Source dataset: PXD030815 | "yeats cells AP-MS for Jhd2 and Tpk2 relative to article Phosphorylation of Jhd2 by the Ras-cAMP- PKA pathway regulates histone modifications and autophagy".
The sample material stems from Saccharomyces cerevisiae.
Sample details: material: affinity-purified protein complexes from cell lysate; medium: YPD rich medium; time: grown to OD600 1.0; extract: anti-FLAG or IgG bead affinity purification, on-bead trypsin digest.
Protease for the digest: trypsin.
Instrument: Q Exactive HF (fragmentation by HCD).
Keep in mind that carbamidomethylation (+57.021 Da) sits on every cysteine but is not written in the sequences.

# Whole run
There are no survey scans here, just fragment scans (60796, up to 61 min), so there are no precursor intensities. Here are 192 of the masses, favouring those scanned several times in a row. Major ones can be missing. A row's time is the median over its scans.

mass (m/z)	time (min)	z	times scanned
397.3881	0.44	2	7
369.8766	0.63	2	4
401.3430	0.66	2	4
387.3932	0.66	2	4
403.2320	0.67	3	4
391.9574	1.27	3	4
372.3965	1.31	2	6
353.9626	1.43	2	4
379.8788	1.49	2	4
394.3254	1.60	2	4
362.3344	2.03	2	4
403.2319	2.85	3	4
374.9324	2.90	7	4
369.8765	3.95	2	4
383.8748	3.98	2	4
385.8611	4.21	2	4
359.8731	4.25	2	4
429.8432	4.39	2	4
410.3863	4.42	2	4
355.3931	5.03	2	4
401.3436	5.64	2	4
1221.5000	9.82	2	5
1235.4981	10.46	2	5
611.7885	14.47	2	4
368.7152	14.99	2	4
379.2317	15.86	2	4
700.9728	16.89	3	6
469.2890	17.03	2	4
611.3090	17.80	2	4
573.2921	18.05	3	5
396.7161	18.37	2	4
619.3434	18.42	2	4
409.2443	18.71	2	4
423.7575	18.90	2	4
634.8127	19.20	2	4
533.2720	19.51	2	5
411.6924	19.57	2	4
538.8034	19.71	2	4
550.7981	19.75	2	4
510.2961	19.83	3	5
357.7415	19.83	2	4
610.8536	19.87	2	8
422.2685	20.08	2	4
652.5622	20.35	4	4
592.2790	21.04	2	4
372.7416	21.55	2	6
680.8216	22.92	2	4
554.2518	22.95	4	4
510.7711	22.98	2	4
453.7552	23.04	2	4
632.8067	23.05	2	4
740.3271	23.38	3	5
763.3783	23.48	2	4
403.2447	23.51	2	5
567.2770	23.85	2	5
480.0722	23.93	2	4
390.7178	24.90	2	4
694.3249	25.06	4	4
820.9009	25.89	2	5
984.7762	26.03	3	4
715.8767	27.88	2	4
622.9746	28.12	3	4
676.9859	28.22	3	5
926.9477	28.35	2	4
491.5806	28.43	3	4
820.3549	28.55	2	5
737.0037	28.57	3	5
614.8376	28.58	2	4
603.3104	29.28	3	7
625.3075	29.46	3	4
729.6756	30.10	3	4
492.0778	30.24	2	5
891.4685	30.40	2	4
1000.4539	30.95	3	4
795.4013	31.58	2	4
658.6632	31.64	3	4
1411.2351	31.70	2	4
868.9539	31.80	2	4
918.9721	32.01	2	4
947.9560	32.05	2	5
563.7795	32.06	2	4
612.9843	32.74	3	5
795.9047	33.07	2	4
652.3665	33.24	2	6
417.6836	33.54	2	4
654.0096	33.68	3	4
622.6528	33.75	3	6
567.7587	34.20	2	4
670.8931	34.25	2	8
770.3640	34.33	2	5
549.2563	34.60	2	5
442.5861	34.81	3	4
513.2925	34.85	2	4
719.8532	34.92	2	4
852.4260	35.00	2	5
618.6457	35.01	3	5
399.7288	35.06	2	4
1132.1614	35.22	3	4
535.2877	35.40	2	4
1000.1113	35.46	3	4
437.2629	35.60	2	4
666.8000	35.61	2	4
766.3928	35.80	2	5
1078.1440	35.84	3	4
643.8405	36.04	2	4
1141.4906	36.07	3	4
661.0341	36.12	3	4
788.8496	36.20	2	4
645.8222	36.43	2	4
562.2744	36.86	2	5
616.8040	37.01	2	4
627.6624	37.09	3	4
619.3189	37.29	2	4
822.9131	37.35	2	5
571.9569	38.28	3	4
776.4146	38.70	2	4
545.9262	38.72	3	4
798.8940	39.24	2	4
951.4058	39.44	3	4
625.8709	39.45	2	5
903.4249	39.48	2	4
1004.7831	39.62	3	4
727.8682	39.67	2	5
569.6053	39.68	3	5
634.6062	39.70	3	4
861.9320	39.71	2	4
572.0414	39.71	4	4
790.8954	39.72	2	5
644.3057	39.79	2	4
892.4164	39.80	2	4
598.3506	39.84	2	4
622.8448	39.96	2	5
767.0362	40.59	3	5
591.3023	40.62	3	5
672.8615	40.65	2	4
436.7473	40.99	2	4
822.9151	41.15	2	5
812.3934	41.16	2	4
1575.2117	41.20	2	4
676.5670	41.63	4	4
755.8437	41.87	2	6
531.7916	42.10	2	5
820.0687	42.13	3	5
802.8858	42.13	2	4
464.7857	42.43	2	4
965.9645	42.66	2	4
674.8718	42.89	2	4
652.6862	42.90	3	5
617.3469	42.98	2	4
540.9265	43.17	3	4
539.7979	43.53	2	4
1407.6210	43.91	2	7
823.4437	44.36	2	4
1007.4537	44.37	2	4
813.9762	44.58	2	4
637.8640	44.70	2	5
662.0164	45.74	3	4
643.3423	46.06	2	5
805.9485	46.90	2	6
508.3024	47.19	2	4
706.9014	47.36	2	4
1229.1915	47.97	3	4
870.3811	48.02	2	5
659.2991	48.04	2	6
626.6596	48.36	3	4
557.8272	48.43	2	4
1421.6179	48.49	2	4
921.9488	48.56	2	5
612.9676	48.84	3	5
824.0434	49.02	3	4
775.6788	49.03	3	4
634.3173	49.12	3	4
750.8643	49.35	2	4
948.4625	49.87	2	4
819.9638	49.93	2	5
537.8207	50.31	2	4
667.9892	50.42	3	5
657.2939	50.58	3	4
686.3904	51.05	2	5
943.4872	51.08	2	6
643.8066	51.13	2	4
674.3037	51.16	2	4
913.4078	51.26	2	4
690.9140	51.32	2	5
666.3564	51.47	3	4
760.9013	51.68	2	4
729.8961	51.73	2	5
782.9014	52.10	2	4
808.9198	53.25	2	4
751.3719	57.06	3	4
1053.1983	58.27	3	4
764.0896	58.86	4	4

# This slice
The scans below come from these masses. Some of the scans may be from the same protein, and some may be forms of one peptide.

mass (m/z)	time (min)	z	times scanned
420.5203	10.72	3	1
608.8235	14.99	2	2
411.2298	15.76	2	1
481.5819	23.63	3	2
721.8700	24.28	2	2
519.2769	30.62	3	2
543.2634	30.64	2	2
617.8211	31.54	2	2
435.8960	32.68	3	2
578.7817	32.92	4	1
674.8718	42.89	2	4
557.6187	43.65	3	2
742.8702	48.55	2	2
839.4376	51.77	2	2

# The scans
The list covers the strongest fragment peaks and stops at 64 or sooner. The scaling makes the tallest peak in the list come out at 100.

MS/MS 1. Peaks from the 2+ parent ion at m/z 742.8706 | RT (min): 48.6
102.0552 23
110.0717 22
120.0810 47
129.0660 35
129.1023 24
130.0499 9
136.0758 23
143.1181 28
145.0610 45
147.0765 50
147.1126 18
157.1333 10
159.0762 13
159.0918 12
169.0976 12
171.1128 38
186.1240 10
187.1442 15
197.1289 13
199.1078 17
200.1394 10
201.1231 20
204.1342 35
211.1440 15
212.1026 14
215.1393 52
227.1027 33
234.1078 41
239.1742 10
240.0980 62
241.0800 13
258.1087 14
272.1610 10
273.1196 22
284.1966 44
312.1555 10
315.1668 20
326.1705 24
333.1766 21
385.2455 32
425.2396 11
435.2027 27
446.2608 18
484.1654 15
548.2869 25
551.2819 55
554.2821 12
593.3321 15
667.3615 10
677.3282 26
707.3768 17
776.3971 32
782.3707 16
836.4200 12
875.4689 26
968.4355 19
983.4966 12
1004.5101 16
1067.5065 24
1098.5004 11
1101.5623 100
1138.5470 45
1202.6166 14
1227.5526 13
Potential peptides:
#1 SANLMAGHWVAISGA, probability 0.99
From: Alcohol dehydrogenase 1 (ADH1, P00330)
Peak assignments: 147.0765 -> y2, 234.1078 -> y3, 159.0762 -> b2, 273.1196 -> b3, 968.4355 -> b9, 1067.5065 -> b10, 1138.5470 -> b11, 129.0660 -> y2-H2O, 110.0717 -> immonium H, 159.0918 -> immonium W

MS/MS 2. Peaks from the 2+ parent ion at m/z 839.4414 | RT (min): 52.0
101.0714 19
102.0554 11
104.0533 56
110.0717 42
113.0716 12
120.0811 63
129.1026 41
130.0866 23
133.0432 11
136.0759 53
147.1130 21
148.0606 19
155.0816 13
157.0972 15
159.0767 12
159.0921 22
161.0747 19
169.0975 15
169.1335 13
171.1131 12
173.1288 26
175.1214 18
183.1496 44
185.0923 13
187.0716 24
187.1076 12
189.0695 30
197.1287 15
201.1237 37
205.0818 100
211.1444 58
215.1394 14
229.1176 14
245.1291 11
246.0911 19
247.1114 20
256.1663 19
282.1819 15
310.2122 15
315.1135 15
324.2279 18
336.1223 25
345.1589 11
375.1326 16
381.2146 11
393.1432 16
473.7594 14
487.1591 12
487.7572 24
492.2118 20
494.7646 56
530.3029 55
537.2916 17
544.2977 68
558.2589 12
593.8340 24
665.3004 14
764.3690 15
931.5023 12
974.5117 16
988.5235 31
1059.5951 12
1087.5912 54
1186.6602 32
Potential peptides:
#1 LPLVGGHEGAGVVVGMGE, probability 0.90
From: Alcohol dehydrogenase 1 (ADH1, P00330) (or a close relative)
Peak assignments: 148.0606 -> y1, 205.0818 -> y2, 336.1223 -> y3, 393.1432 -> y4, 492.2118 -> y5, 211.1444 -> b2, 324.2279 -> b3, 931.5023 -> b10, 988.5235 -> b11, 494.7646 -> b11++, 1087.5912 -> b12, 544.2977 -> b12++, 1186.6602 -> b13, 593.8340 -> b13++, 187.0716 -> y2-H2O, 375.1326 -> y4-H2O, 183.1496 -> a2, 1059.5951 -> a12, 129.1026 -> VG-CO internal, 157.0972 -> VG internal, 161.0747 -> GM-CO internal, 189.0695 -> GM internal, 246.0911 -> GMG internal, 256.1663 -> GVV internal, 310.2122 -> PLV internal, 345.1589 -> VGMG internal, 102.0554 -> immonium E, 104.0533 -> immonium M, 110.0717 -> immonium H

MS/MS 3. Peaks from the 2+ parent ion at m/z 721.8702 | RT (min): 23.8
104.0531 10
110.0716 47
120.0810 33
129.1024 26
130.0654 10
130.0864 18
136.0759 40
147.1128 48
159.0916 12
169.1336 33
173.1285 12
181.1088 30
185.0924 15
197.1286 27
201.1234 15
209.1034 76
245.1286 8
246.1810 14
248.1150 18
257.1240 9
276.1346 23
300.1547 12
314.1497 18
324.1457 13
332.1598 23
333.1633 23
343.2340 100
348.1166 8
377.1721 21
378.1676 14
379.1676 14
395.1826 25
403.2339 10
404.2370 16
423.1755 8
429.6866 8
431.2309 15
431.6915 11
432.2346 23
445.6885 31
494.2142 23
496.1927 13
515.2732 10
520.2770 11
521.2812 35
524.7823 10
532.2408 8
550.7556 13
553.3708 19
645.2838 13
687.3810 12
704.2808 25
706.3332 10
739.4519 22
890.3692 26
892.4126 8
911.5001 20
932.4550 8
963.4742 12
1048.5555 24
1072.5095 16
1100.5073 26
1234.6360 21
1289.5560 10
Potential peptides:
#1 HAWHGDWPLPVK, probability 0.99
From: Alcohol dehydrogenase 1 (ADH1, P00330) (or a close relative)
Peak assignments: 147.1128 -> y1, 246.1810 -> y2, 343.2340 -> y3, 553.3708 -> y5, 739.4519 -> y6, 911.5001 -> y8, 1048.5555 -> y9, 524.7823 -> y9++, 1234.6360 -> y10, 209.1034 -> b2, 395.1826 -> b3, 532.2408 -> b4, 890.3692 -> b7, 445.6885 -> b7++, 494.2142 -> b8++, 1100.5073 -> b9, 550.7556 -> b9++, 129.1024 -> y1-H2O, 130.0864 -> y1-NH3, 377.1721 -> b3-H2O, 181.1088 -> a2, 1072.5095 -> a9, 169.1336 -> PV-CO internal, 197.1286 -> PV internal, 324.1457 -> WH internal, 496.1927 -> WHGD internal, 110.0716 -> immonium H, 159.0916 -> immonium W

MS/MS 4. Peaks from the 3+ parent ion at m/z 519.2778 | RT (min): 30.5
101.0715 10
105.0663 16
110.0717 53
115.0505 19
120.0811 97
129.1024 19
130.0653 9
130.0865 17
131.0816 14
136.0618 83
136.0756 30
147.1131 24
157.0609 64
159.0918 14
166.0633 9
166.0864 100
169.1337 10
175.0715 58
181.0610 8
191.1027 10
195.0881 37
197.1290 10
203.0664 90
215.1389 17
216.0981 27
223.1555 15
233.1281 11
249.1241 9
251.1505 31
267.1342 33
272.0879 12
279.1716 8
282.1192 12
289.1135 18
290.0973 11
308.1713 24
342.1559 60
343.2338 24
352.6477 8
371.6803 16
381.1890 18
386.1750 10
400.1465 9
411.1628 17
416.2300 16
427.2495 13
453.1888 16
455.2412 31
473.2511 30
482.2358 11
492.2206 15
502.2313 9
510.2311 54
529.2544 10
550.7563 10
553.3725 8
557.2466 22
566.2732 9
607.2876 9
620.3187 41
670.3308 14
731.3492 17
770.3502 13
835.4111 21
Compared with scan 3, this peptide measures about 113.09 Da heavier. Recurring here: that scan's y1, y3 and y5. Shifted by that mass, divided by the ion's charge: that scan's b7++ to 502.2313 (b8++ here), b8++ to 550.7563 (b9++ here).
Potential peptides:
#1 LHAWHGDWPLPVK, probability 0.50
From: Alcohol dehydrogenase 1 (ADH1, P00330) (or a close relative), if the peptide is right
Peak assignments: 147.1131 -> y1, 343.2338 -> y3, 553.3725 -> y5, 251.1505 -> b2, 502.2313 -> b8++, 550.7563 -> b9++, 129.1024 -> y1-H2O, 130.0865 -> y1-NH3, 223.1555 -> a2, 110.0717 -> immonium H, 159.0918 -> immonium W

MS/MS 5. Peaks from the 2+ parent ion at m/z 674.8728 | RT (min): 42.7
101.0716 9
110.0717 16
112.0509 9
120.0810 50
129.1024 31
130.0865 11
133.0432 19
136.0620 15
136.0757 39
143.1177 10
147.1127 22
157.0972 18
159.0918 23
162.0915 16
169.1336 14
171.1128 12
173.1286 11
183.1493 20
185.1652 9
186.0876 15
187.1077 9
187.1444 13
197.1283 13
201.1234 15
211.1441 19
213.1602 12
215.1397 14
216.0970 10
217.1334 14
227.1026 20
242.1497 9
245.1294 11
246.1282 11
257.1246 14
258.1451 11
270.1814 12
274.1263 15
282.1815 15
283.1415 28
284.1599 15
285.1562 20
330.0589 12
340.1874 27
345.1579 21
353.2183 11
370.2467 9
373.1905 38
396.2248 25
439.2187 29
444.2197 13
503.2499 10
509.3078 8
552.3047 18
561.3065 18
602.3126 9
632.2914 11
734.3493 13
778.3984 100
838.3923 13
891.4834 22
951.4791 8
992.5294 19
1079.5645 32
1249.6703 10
Potential peptides:
#1 VGLSTLPEIYEK, probability 0.99
From: Alcohol dehydrogenase 1 (ADH1, P00330)
Peak assignments: 147.1127 -> y1, 439.2187 -> y3, 552.3047 -> y4, 778.3984 -> y6, 891.4834 -> y7, 992.5294 -> y8, 1079.5645 -> y9, 1249.6703 -> y11, 157.0972 -> b2, 270.1814 -> b3, 130.0865 -> y1-NH3, 258.1451 -> y2-H2O, 129.1024 -> a2, 340.1874 -> LPE internal, 503.2499 -> PEIY internal, 632.2914 -> PEIYE internal, 136.0757 -> immonium Y

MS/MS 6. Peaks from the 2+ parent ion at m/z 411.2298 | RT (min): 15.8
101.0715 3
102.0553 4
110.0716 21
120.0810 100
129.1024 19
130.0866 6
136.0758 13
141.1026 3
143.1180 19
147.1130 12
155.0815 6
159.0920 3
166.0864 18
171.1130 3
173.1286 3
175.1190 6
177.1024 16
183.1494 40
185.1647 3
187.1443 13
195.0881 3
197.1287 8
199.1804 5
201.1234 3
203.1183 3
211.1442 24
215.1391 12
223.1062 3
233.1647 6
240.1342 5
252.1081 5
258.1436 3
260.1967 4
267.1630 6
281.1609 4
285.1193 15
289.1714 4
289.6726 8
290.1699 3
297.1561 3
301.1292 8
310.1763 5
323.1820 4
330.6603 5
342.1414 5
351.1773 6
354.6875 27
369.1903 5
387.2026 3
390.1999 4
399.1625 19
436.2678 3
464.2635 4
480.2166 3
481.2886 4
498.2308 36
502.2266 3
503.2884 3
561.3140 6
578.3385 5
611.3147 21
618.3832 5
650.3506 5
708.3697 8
Potential peptides:
#1 LPLVGGHE, probability 0.99
From: Alcohol dehydrogenase 1 (ADH1, P00330) (or a close relative)
Peak assignments: 285.1193 -> y2, 342.1414 -> y3, 399.1625 -> y4, 498.2308 -> y5, 611.3147 -> y6, 708.3697 -> y7, 354.6875 -> y7++, 211.1442 -> b2, 480.2166 -> y5-H2O, 297.1561 -> y6-H2O++, 183.1494 -> a2, 252.1081 -> GGH internal, 351.1773 -> VGGH internal, 561.3140 -> PLVGGH internal, 102.0553 -> immonium E, 110.0716 -> immonium H

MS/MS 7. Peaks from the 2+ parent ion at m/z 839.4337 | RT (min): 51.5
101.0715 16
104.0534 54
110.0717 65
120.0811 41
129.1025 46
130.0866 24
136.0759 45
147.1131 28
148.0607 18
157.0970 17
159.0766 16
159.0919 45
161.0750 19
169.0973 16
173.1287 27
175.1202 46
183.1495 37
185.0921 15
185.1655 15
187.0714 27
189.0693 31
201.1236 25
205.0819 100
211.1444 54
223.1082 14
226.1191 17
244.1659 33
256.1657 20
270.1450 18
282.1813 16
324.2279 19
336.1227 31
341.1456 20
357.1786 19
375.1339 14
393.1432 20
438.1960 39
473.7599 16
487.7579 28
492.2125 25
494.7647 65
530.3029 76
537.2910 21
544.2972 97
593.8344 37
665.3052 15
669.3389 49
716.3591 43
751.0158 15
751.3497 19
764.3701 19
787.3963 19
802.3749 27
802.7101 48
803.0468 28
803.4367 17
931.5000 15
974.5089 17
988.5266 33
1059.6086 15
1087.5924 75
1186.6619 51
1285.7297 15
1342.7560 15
Same precursor as scan 2 and at about the same time. Shared peaks include scan 2's b12++, b13, b13++, y1, y2, y3, y4 and y5.
Potential peptides:
#1 LPLVGGHEGAGVVVGMGE, probability 0.99
From: Alcohol dehydrogenase 1 (ADH1, P00330) (or a close relative)
Peak assignments: 148.0607 -> y1, 205.0819 -> y2, 336.1227 -> y3, 393.1432 -> y4, 492.2125 -> y5, 211.1444 -> b2, 324.2279 -> b3, 803.4367 -> b8, 931.5000 -> b10, 988.5266 -> b11, 494.7647 -> b11++, 1087.5924 -> b12, 544.2972 -> b12++, 1186.6619 -> b13, 593.8344 -> b13++, 1285.7297 -> b14, 1342.7560 -> b15, 187.0714 -> y2-H2O, 375.1339 -> y4-H2O, 183.1495 -> a2, 129.1025 -> VG-CO internal, 157.0970 -> VG internal, 161.0750 -> GM-CO internal, 189.0693 -> GM internal, 256.1657 -> GVV internal, 104.0534 -> immonium M, 110.0717 -> immonium H

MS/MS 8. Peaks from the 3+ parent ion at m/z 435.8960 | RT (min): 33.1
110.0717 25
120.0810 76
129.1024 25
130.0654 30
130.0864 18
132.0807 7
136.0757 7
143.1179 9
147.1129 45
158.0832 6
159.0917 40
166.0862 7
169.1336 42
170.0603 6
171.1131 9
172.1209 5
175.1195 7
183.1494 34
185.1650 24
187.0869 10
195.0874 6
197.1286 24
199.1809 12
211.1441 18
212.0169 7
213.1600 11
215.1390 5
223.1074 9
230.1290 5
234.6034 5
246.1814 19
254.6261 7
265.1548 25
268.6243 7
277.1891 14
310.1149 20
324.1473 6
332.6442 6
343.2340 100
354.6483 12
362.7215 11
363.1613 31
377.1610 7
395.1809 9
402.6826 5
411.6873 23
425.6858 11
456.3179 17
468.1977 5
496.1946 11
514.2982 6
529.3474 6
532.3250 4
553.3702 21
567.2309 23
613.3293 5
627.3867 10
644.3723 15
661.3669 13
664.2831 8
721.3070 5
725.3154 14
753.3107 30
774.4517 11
Compared with scan 3, the neutral mass is about 137.06 Da lighter. The peaks in common include scan 3's y1, y2, y3 and y5. Moved by the same mass, divided by the ion's charge: scan 3's b4 to 395.1809 (b3 here), b7 to 753.3107 (b6 here), b7++ to 377.1610 (b6++ here), b8++ to 425.6858 (b7++ here).
Potential peptides:
#1 AWHGDWPLPVK, probability 0.99
From: Alcohol dehydrogenase 1 (ADH1, P00330) (or a close relative)
Peak assignments: 147.1129 -> y1, 246.1814 -> y2, 343.2340 -> y3, 172.1209 -> y3++, 456.3179 -> y4, 553.3702 -> y5, 277.1891 -> y5++, 395.1809 -> b3, 567.2309 -> b5, 753.3107 -> b6, 377.1610 -> b6++, 425.6858 -> b7++, 129.1024 -> y1-H2O, 130.0864 -> y1-NH3, 230.1290 -> a2, 725.3154 -> a6, 310.1149 -> HGD internal, 496.1946 -> WHGD internal, 110.0717 -> immonium H, 159.0917 -> immonium W

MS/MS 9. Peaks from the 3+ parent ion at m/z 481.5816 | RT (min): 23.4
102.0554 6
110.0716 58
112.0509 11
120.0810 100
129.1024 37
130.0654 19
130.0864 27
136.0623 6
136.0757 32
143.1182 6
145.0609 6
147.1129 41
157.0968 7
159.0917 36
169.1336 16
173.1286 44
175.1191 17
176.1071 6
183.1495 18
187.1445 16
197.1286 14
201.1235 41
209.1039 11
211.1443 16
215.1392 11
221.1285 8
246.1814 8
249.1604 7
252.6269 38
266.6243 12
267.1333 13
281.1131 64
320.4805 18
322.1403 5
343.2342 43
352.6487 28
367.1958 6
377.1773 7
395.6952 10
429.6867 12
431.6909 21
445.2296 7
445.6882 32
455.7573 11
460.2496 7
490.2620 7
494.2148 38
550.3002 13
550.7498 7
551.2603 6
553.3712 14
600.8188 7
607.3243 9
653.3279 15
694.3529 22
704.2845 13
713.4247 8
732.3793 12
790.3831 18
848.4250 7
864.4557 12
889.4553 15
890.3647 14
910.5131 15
The same neutral mass as scan 3, in a different charge state and at about the same time. Recurring here: that scan's b2, b7, b7++, b8++, y1, y2, y3 and y5.
Potential peptides:
#1 HAWHGDWPLPVK, probability 0.99
From: Alcohol dehydrogenase 1 (ADH1, P00330) (or a close relative)
Peak assignments: 147.1129 -> y1, 246.1814 -> y2, 343.2342 -> y3, 553.3712 -> y5, 209.1039 -> b2, 266.6243 -> b4++, 704.2845 -> b6, 352.6487 -> b6++, 890.3647 -> b7, 445.6882 -> b7++, 494.2148 -> b8++, 129.1024 -> y1-H2O, 130.0864 -> y1-NH3, 110.0716 -> immonium H, 159.0917 -> immonium W

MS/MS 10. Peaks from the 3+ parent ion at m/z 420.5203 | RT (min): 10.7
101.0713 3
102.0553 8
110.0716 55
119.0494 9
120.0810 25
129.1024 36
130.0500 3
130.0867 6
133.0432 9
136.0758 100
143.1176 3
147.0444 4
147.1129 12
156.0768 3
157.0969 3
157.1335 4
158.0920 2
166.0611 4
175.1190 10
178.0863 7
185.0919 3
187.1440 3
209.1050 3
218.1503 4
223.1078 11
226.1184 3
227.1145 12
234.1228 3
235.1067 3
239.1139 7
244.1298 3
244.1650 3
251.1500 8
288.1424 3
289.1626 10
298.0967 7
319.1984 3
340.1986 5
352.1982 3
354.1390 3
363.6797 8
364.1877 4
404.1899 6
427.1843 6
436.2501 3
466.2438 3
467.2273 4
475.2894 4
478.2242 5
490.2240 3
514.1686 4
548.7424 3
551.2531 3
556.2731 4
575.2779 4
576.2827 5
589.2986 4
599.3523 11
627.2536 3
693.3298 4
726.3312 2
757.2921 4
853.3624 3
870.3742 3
Potential peptides:
#1 YSGVCHTDLHA, probability 0.85
From: Alcohol dehydrogenase 1 (ADH1, P00330) (or a close relative)
Peak assignments: 227.1145 -> y2, 340.1986 -> y3, 556.2731 -> y5, 693.3298 -> y6, 853.3624 -> y7, 427.1843 -> y7++, 548.7424 -> y10++, 209.1050 -> y2-H2O, 223.1078 -> a2, 129.1024 -> GV-CO internal, 157.0969 -> GV internal, 226.1184 -> SGV-H2O internal, 239.1139 -> HT internal, 244.1298 -> SGV internal, 251.1500 -> LH internal, 298.0967 -> CH internal, 354.1390 -> HTD internal, 467.2273 -> HTDL internal, 514.1686 -> CHTD internal, 110.0716 -> immonium H, 133.0432 -> immonium C(cam), 136.0758 -> immonium Y

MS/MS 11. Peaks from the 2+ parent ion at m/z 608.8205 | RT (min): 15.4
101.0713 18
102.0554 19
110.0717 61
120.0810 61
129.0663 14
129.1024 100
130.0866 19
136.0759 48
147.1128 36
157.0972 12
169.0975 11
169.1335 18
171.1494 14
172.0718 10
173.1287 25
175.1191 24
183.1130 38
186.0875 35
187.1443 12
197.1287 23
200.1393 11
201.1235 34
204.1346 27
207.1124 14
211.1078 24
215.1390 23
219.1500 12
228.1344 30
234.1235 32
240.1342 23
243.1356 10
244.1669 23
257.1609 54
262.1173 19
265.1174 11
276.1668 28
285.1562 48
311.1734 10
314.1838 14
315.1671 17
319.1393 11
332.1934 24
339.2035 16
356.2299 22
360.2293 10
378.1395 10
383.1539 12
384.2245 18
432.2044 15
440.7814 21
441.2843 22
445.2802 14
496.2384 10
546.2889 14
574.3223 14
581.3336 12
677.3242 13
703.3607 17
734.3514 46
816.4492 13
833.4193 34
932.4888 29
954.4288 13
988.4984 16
Potential peptides:
#1 GAGVVVGMGENVK, probability 0.99
From: Alcohol dehydrogenase 1 (ADH1, P00330) (or a close relative)
Peak assignments: 147.1128 -> y1, 546.2889 -> y5, 677.3242 -> y6, 734.3514 -> y7, 833.4193 -> y8, 932.4888 -> y9, 129.0663 -> b2, 186.0875 -> b3, 285.1562 -> b4, 384.2245 -> b5, 129.1024 -> y1-H2O, 130.0866 -> y1-NH3, 954.4288 -> b11-NH3, 101.0713 -> a2, 257.1609 -> a4, 356.2299 -> a5, 228.1344 -> AGV internal, 102.0554 -> immonium E

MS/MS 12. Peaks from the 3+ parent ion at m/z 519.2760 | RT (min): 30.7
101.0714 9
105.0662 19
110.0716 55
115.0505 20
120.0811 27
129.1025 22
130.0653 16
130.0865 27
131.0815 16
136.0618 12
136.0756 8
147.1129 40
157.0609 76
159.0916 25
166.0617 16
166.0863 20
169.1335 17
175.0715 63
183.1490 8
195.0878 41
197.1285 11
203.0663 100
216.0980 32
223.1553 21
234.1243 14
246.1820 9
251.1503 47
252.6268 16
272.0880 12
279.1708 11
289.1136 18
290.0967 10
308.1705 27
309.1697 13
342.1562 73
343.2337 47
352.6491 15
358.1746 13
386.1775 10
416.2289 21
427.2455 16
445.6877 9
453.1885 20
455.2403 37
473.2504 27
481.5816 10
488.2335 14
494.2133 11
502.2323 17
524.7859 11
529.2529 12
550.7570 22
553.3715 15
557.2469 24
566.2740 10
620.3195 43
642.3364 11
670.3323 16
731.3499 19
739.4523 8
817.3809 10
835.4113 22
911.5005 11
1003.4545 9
Against scan 3, the neutral mass is about 113.08 Da heavier. The peaks in common include that scan's y1, y2, y3, y5, y6, y8 and y9++. Moved by the same mass, divided by the ion's charge: scan 3's b7 to 1003.4545 (b8 here), b7++ to 502.2323 (b8++ here), b8++ to 550.7570 (b9++ here).
Potential peptides:
#1 LHAWHGDWPLPVK, probability 0.99
From: Alcohol dehydrogenase 1 (ADH1, P00330) (or a close relative)
Peak assignments: 147.1129 -> y1, 246.1820 -> y2, 343.2337 -> y3, 553.3715 -> y5, 739.4523 -> y6, 911.5005 -> y8, 524.7859 -> y9++, 481.5816 -> y12+++, 251.1503 -> b2, 817.3809 -> b7, 1003.4545 -> b8, 502.2323 -> b8++, 550.7570 -> b9++, 129.1025 -> y1-H2O, 130.0865 -> y1-NH3, 223.1553 -> a2, 110.0716 -> immonium H, 159.0916 -> immonium W

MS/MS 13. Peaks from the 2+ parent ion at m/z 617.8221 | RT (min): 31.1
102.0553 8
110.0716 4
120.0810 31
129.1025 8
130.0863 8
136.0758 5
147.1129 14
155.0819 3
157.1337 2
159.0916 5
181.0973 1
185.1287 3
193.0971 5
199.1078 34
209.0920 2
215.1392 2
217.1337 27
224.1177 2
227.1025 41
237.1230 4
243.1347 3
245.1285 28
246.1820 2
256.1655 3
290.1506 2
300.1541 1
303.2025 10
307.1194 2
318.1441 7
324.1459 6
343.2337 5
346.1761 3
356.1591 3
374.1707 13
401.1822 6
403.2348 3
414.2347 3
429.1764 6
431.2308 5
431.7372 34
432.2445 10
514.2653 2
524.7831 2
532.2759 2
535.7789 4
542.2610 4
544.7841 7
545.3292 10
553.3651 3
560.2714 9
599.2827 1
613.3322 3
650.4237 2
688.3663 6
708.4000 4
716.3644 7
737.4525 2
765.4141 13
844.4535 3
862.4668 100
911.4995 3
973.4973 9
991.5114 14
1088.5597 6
Against scan 8, the neutral mass is about 71.04 Da lighter. Recurring here: that scan's y1, y2 and y3. Moved by the same mass: that scan's b3 to 324.1459 (b2 here).
Potential peptides:
#1 WHGDWPLPVK, probability 0.85
From: Alcohol dehydrogenase 1 (ADH1, P00330) (or a close relative)
Peak assignments: 147.1129 -> y1, 246.1820 -> y2, 343.2337 -> y3, 911.4995 -> y8, 524.7831 -> y9++, 324.1459 -> b2, 129.1025 -> y1-H2O, 130.0863 -> y1-NH3, 110.0716 -> immonium H, 159.0916 -> immonium W

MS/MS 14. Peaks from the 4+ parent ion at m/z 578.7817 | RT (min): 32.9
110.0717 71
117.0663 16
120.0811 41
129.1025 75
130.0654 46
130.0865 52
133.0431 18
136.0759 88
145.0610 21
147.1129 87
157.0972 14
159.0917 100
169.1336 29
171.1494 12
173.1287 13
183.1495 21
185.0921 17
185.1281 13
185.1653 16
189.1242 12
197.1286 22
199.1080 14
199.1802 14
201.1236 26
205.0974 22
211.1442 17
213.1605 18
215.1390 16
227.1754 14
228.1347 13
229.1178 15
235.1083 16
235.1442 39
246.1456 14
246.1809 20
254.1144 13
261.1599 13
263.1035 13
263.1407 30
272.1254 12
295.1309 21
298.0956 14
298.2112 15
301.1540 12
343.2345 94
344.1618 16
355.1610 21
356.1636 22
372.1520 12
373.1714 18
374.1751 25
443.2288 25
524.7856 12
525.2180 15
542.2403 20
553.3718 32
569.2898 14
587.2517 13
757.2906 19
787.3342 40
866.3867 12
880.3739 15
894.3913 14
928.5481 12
Against scan 12, this peptide measures about 756.29 Da heavier. Recurring here: that scan's y1, y2, y3, y5 and y9++. Shifted by that mass, divided by the ion's charge: scan 12's b8++ to 880.3739 (b15++ here).
Potential peptides:
#1 SGVCHTDLHAWHGDWPLPVK, probability 0.90
From: Alcohol dehydrogenase 1 (ADH1, P00330) (or a close relative)
Peak assignments: 147.1129 -> y1, 246.1809 -> y2, 343.2345 -> y3, 553.3718 -> y5, 524.7856 -> y9++, 145.0610 -> b2, 757.2906 -> b7, 787.3342 -> b14++, 880.3739 -> b15++, 587.2517 -> b15+++, 129.1025 -> y1-H2O, 130.0865 -> y1-NH3, 117.0663 -> a2, 110.0717 -> immonium H, 133.0431 -> immonium C(cam), 159.0917 -> immonium W

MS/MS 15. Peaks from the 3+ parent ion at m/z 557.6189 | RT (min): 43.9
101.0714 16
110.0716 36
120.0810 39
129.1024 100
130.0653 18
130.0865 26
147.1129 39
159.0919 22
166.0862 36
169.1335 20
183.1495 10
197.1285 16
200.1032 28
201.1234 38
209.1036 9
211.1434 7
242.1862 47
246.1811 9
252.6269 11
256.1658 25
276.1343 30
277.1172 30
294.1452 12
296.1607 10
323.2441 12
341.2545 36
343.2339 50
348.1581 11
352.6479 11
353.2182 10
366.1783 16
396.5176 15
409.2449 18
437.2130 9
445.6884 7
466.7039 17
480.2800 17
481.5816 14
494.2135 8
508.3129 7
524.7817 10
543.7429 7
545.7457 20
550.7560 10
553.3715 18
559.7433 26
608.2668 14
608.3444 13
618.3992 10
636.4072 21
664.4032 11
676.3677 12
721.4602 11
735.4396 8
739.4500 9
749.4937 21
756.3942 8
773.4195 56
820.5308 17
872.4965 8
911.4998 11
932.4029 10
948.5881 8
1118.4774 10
Compared with scan 12, the neutral mass is about 115.03 Da heavier. The peaks in common include scan 12's y1, y2, y3, y5, y6, y8, y9++ and y12+++. Moved by the same mass, divided by the ion's charge: scan 12's b2 to 366.1783 (b3 here), b7 to 932.4029 (b8 here), b8 to 1118.4774 (b9 here), b8++ to 559.7433 (b9++ here), b9++ to 608.2668 (b10++ here).
Potential peptides:
#1 DLHAWHGDWPLPVK, probability 0.99
From: Alcohol dehydrogenase 1 (ADH1, P00330) (or a close relative)
Peak assignments: 147.1129 -> y1, 246.1811 -> y2, 343.2339 -> y3, 553.3715 -> y5, 739.4500 -> y6, 911.4998 -> y8, 524.7817 -> y9++, 481.5816 -> y12+++, 366.1783 -> b3, 437.2130 -> b4, 932.4029 -> b8, 466.7039 -> b8++, 1118.4774 -> b9, 559.7433 -> b9++, 608.2668 -> b10++, 129.1024 -> y1-H2O, 130.0865 -> y1-NH3, 201.1234 -> a2, 110.0716 -> immonium H, 159.0919 -> immonium W

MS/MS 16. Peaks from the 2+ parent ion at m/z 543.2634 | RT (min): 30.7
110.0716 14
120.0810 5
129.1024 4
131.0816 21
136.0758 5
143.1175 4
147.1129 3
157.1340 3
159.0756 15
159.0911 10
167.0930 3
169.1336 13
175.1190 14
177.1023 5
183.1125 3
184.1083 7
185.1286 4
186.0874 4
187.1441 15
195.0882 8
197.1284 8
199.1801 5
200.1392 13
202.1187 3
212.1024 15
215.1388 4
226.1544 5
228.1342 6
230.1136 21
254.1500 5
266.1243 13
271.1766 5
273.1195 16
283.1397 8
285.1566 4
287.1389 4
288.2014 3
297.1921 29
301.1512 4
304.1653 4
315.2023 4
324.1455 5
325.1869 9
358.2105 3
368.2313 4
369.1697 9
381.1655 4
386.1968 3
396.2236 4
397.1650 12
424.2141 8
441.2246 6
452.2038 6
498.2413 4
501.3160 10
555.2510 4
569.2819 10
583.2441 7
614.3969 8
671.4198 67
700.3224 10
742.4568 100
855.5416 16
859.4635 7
Potential peptides:
#1 SANLMAGHWV, probability 0.95
From: Alcohol dehydrogenase 1 (ADH1, P00330)
Peak assignments: 304.1653 -> y2, 441.2246 -> y3, 498.2413 -> y4, 569.2819 -> y5, 700.3224 -> y6, 159.0756 -> b2, 273.1195 -> b3, 386.1968 -> b4, 369.1697 -> b4-NH3, 131.0816 -> a2, 358.2105 -> a4, 110.0716 -> immonium H, 159.0911 -> immonium W

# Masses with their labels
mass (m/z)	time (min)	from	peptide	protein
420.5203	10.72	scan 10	YSGVCHTDLHA	ADH1 (or a close relative)
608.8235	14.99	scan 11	GAGVVVGMGENVK	ADH1 (or a close relative)
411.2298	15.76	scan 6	LPLVGGHE	ADH1 (or a close relative)
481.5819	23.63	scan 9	HAWHGDWPLPVK	ADH1 (or a close relative)
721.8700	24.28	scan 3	HAWHGDWPLPVK	ADH1 (or a close relative)
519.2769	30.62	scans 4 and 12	LHAWHGDWPLPVK	ADH1 (or a close relative)
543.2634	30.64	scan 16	SANLMAGHWV	ADH1
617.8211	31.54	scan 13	WHGDWPLPVK	ADH1 (or a close relative)
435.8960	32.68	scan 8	AWHGDWPLPVK	ADH1 (or a close relative)
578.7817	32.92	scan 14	SGVCHTDLHAWHGDWPLPVK	ADH1 (or a close relative)
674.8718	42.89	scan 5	VGLSTLPEIYEK	ADH1
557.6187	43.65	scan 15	DLHAWHGDWPLPVK	ADH1 (or a close relative)
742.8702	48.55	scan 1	SANLMAGHWVAISGA	ADH1
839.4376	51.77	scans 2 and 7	LPLVGGHEGAGVVVGMGE	ADH1 (or a close relative)

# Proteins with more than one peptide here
- Scans 1, 2, 3, 5, 6, 7, 8, 9, 10, 11, 12, 13, 14, 15 and 16: 13 peptides of Alcohol dehydrogenase 1 (ADH1, P00330). These scans cover residues 40-81, 165-179 and 321-332 of its 348 residues. 10 of the peptides could also come from a close relative. Scan 4 may belong here too.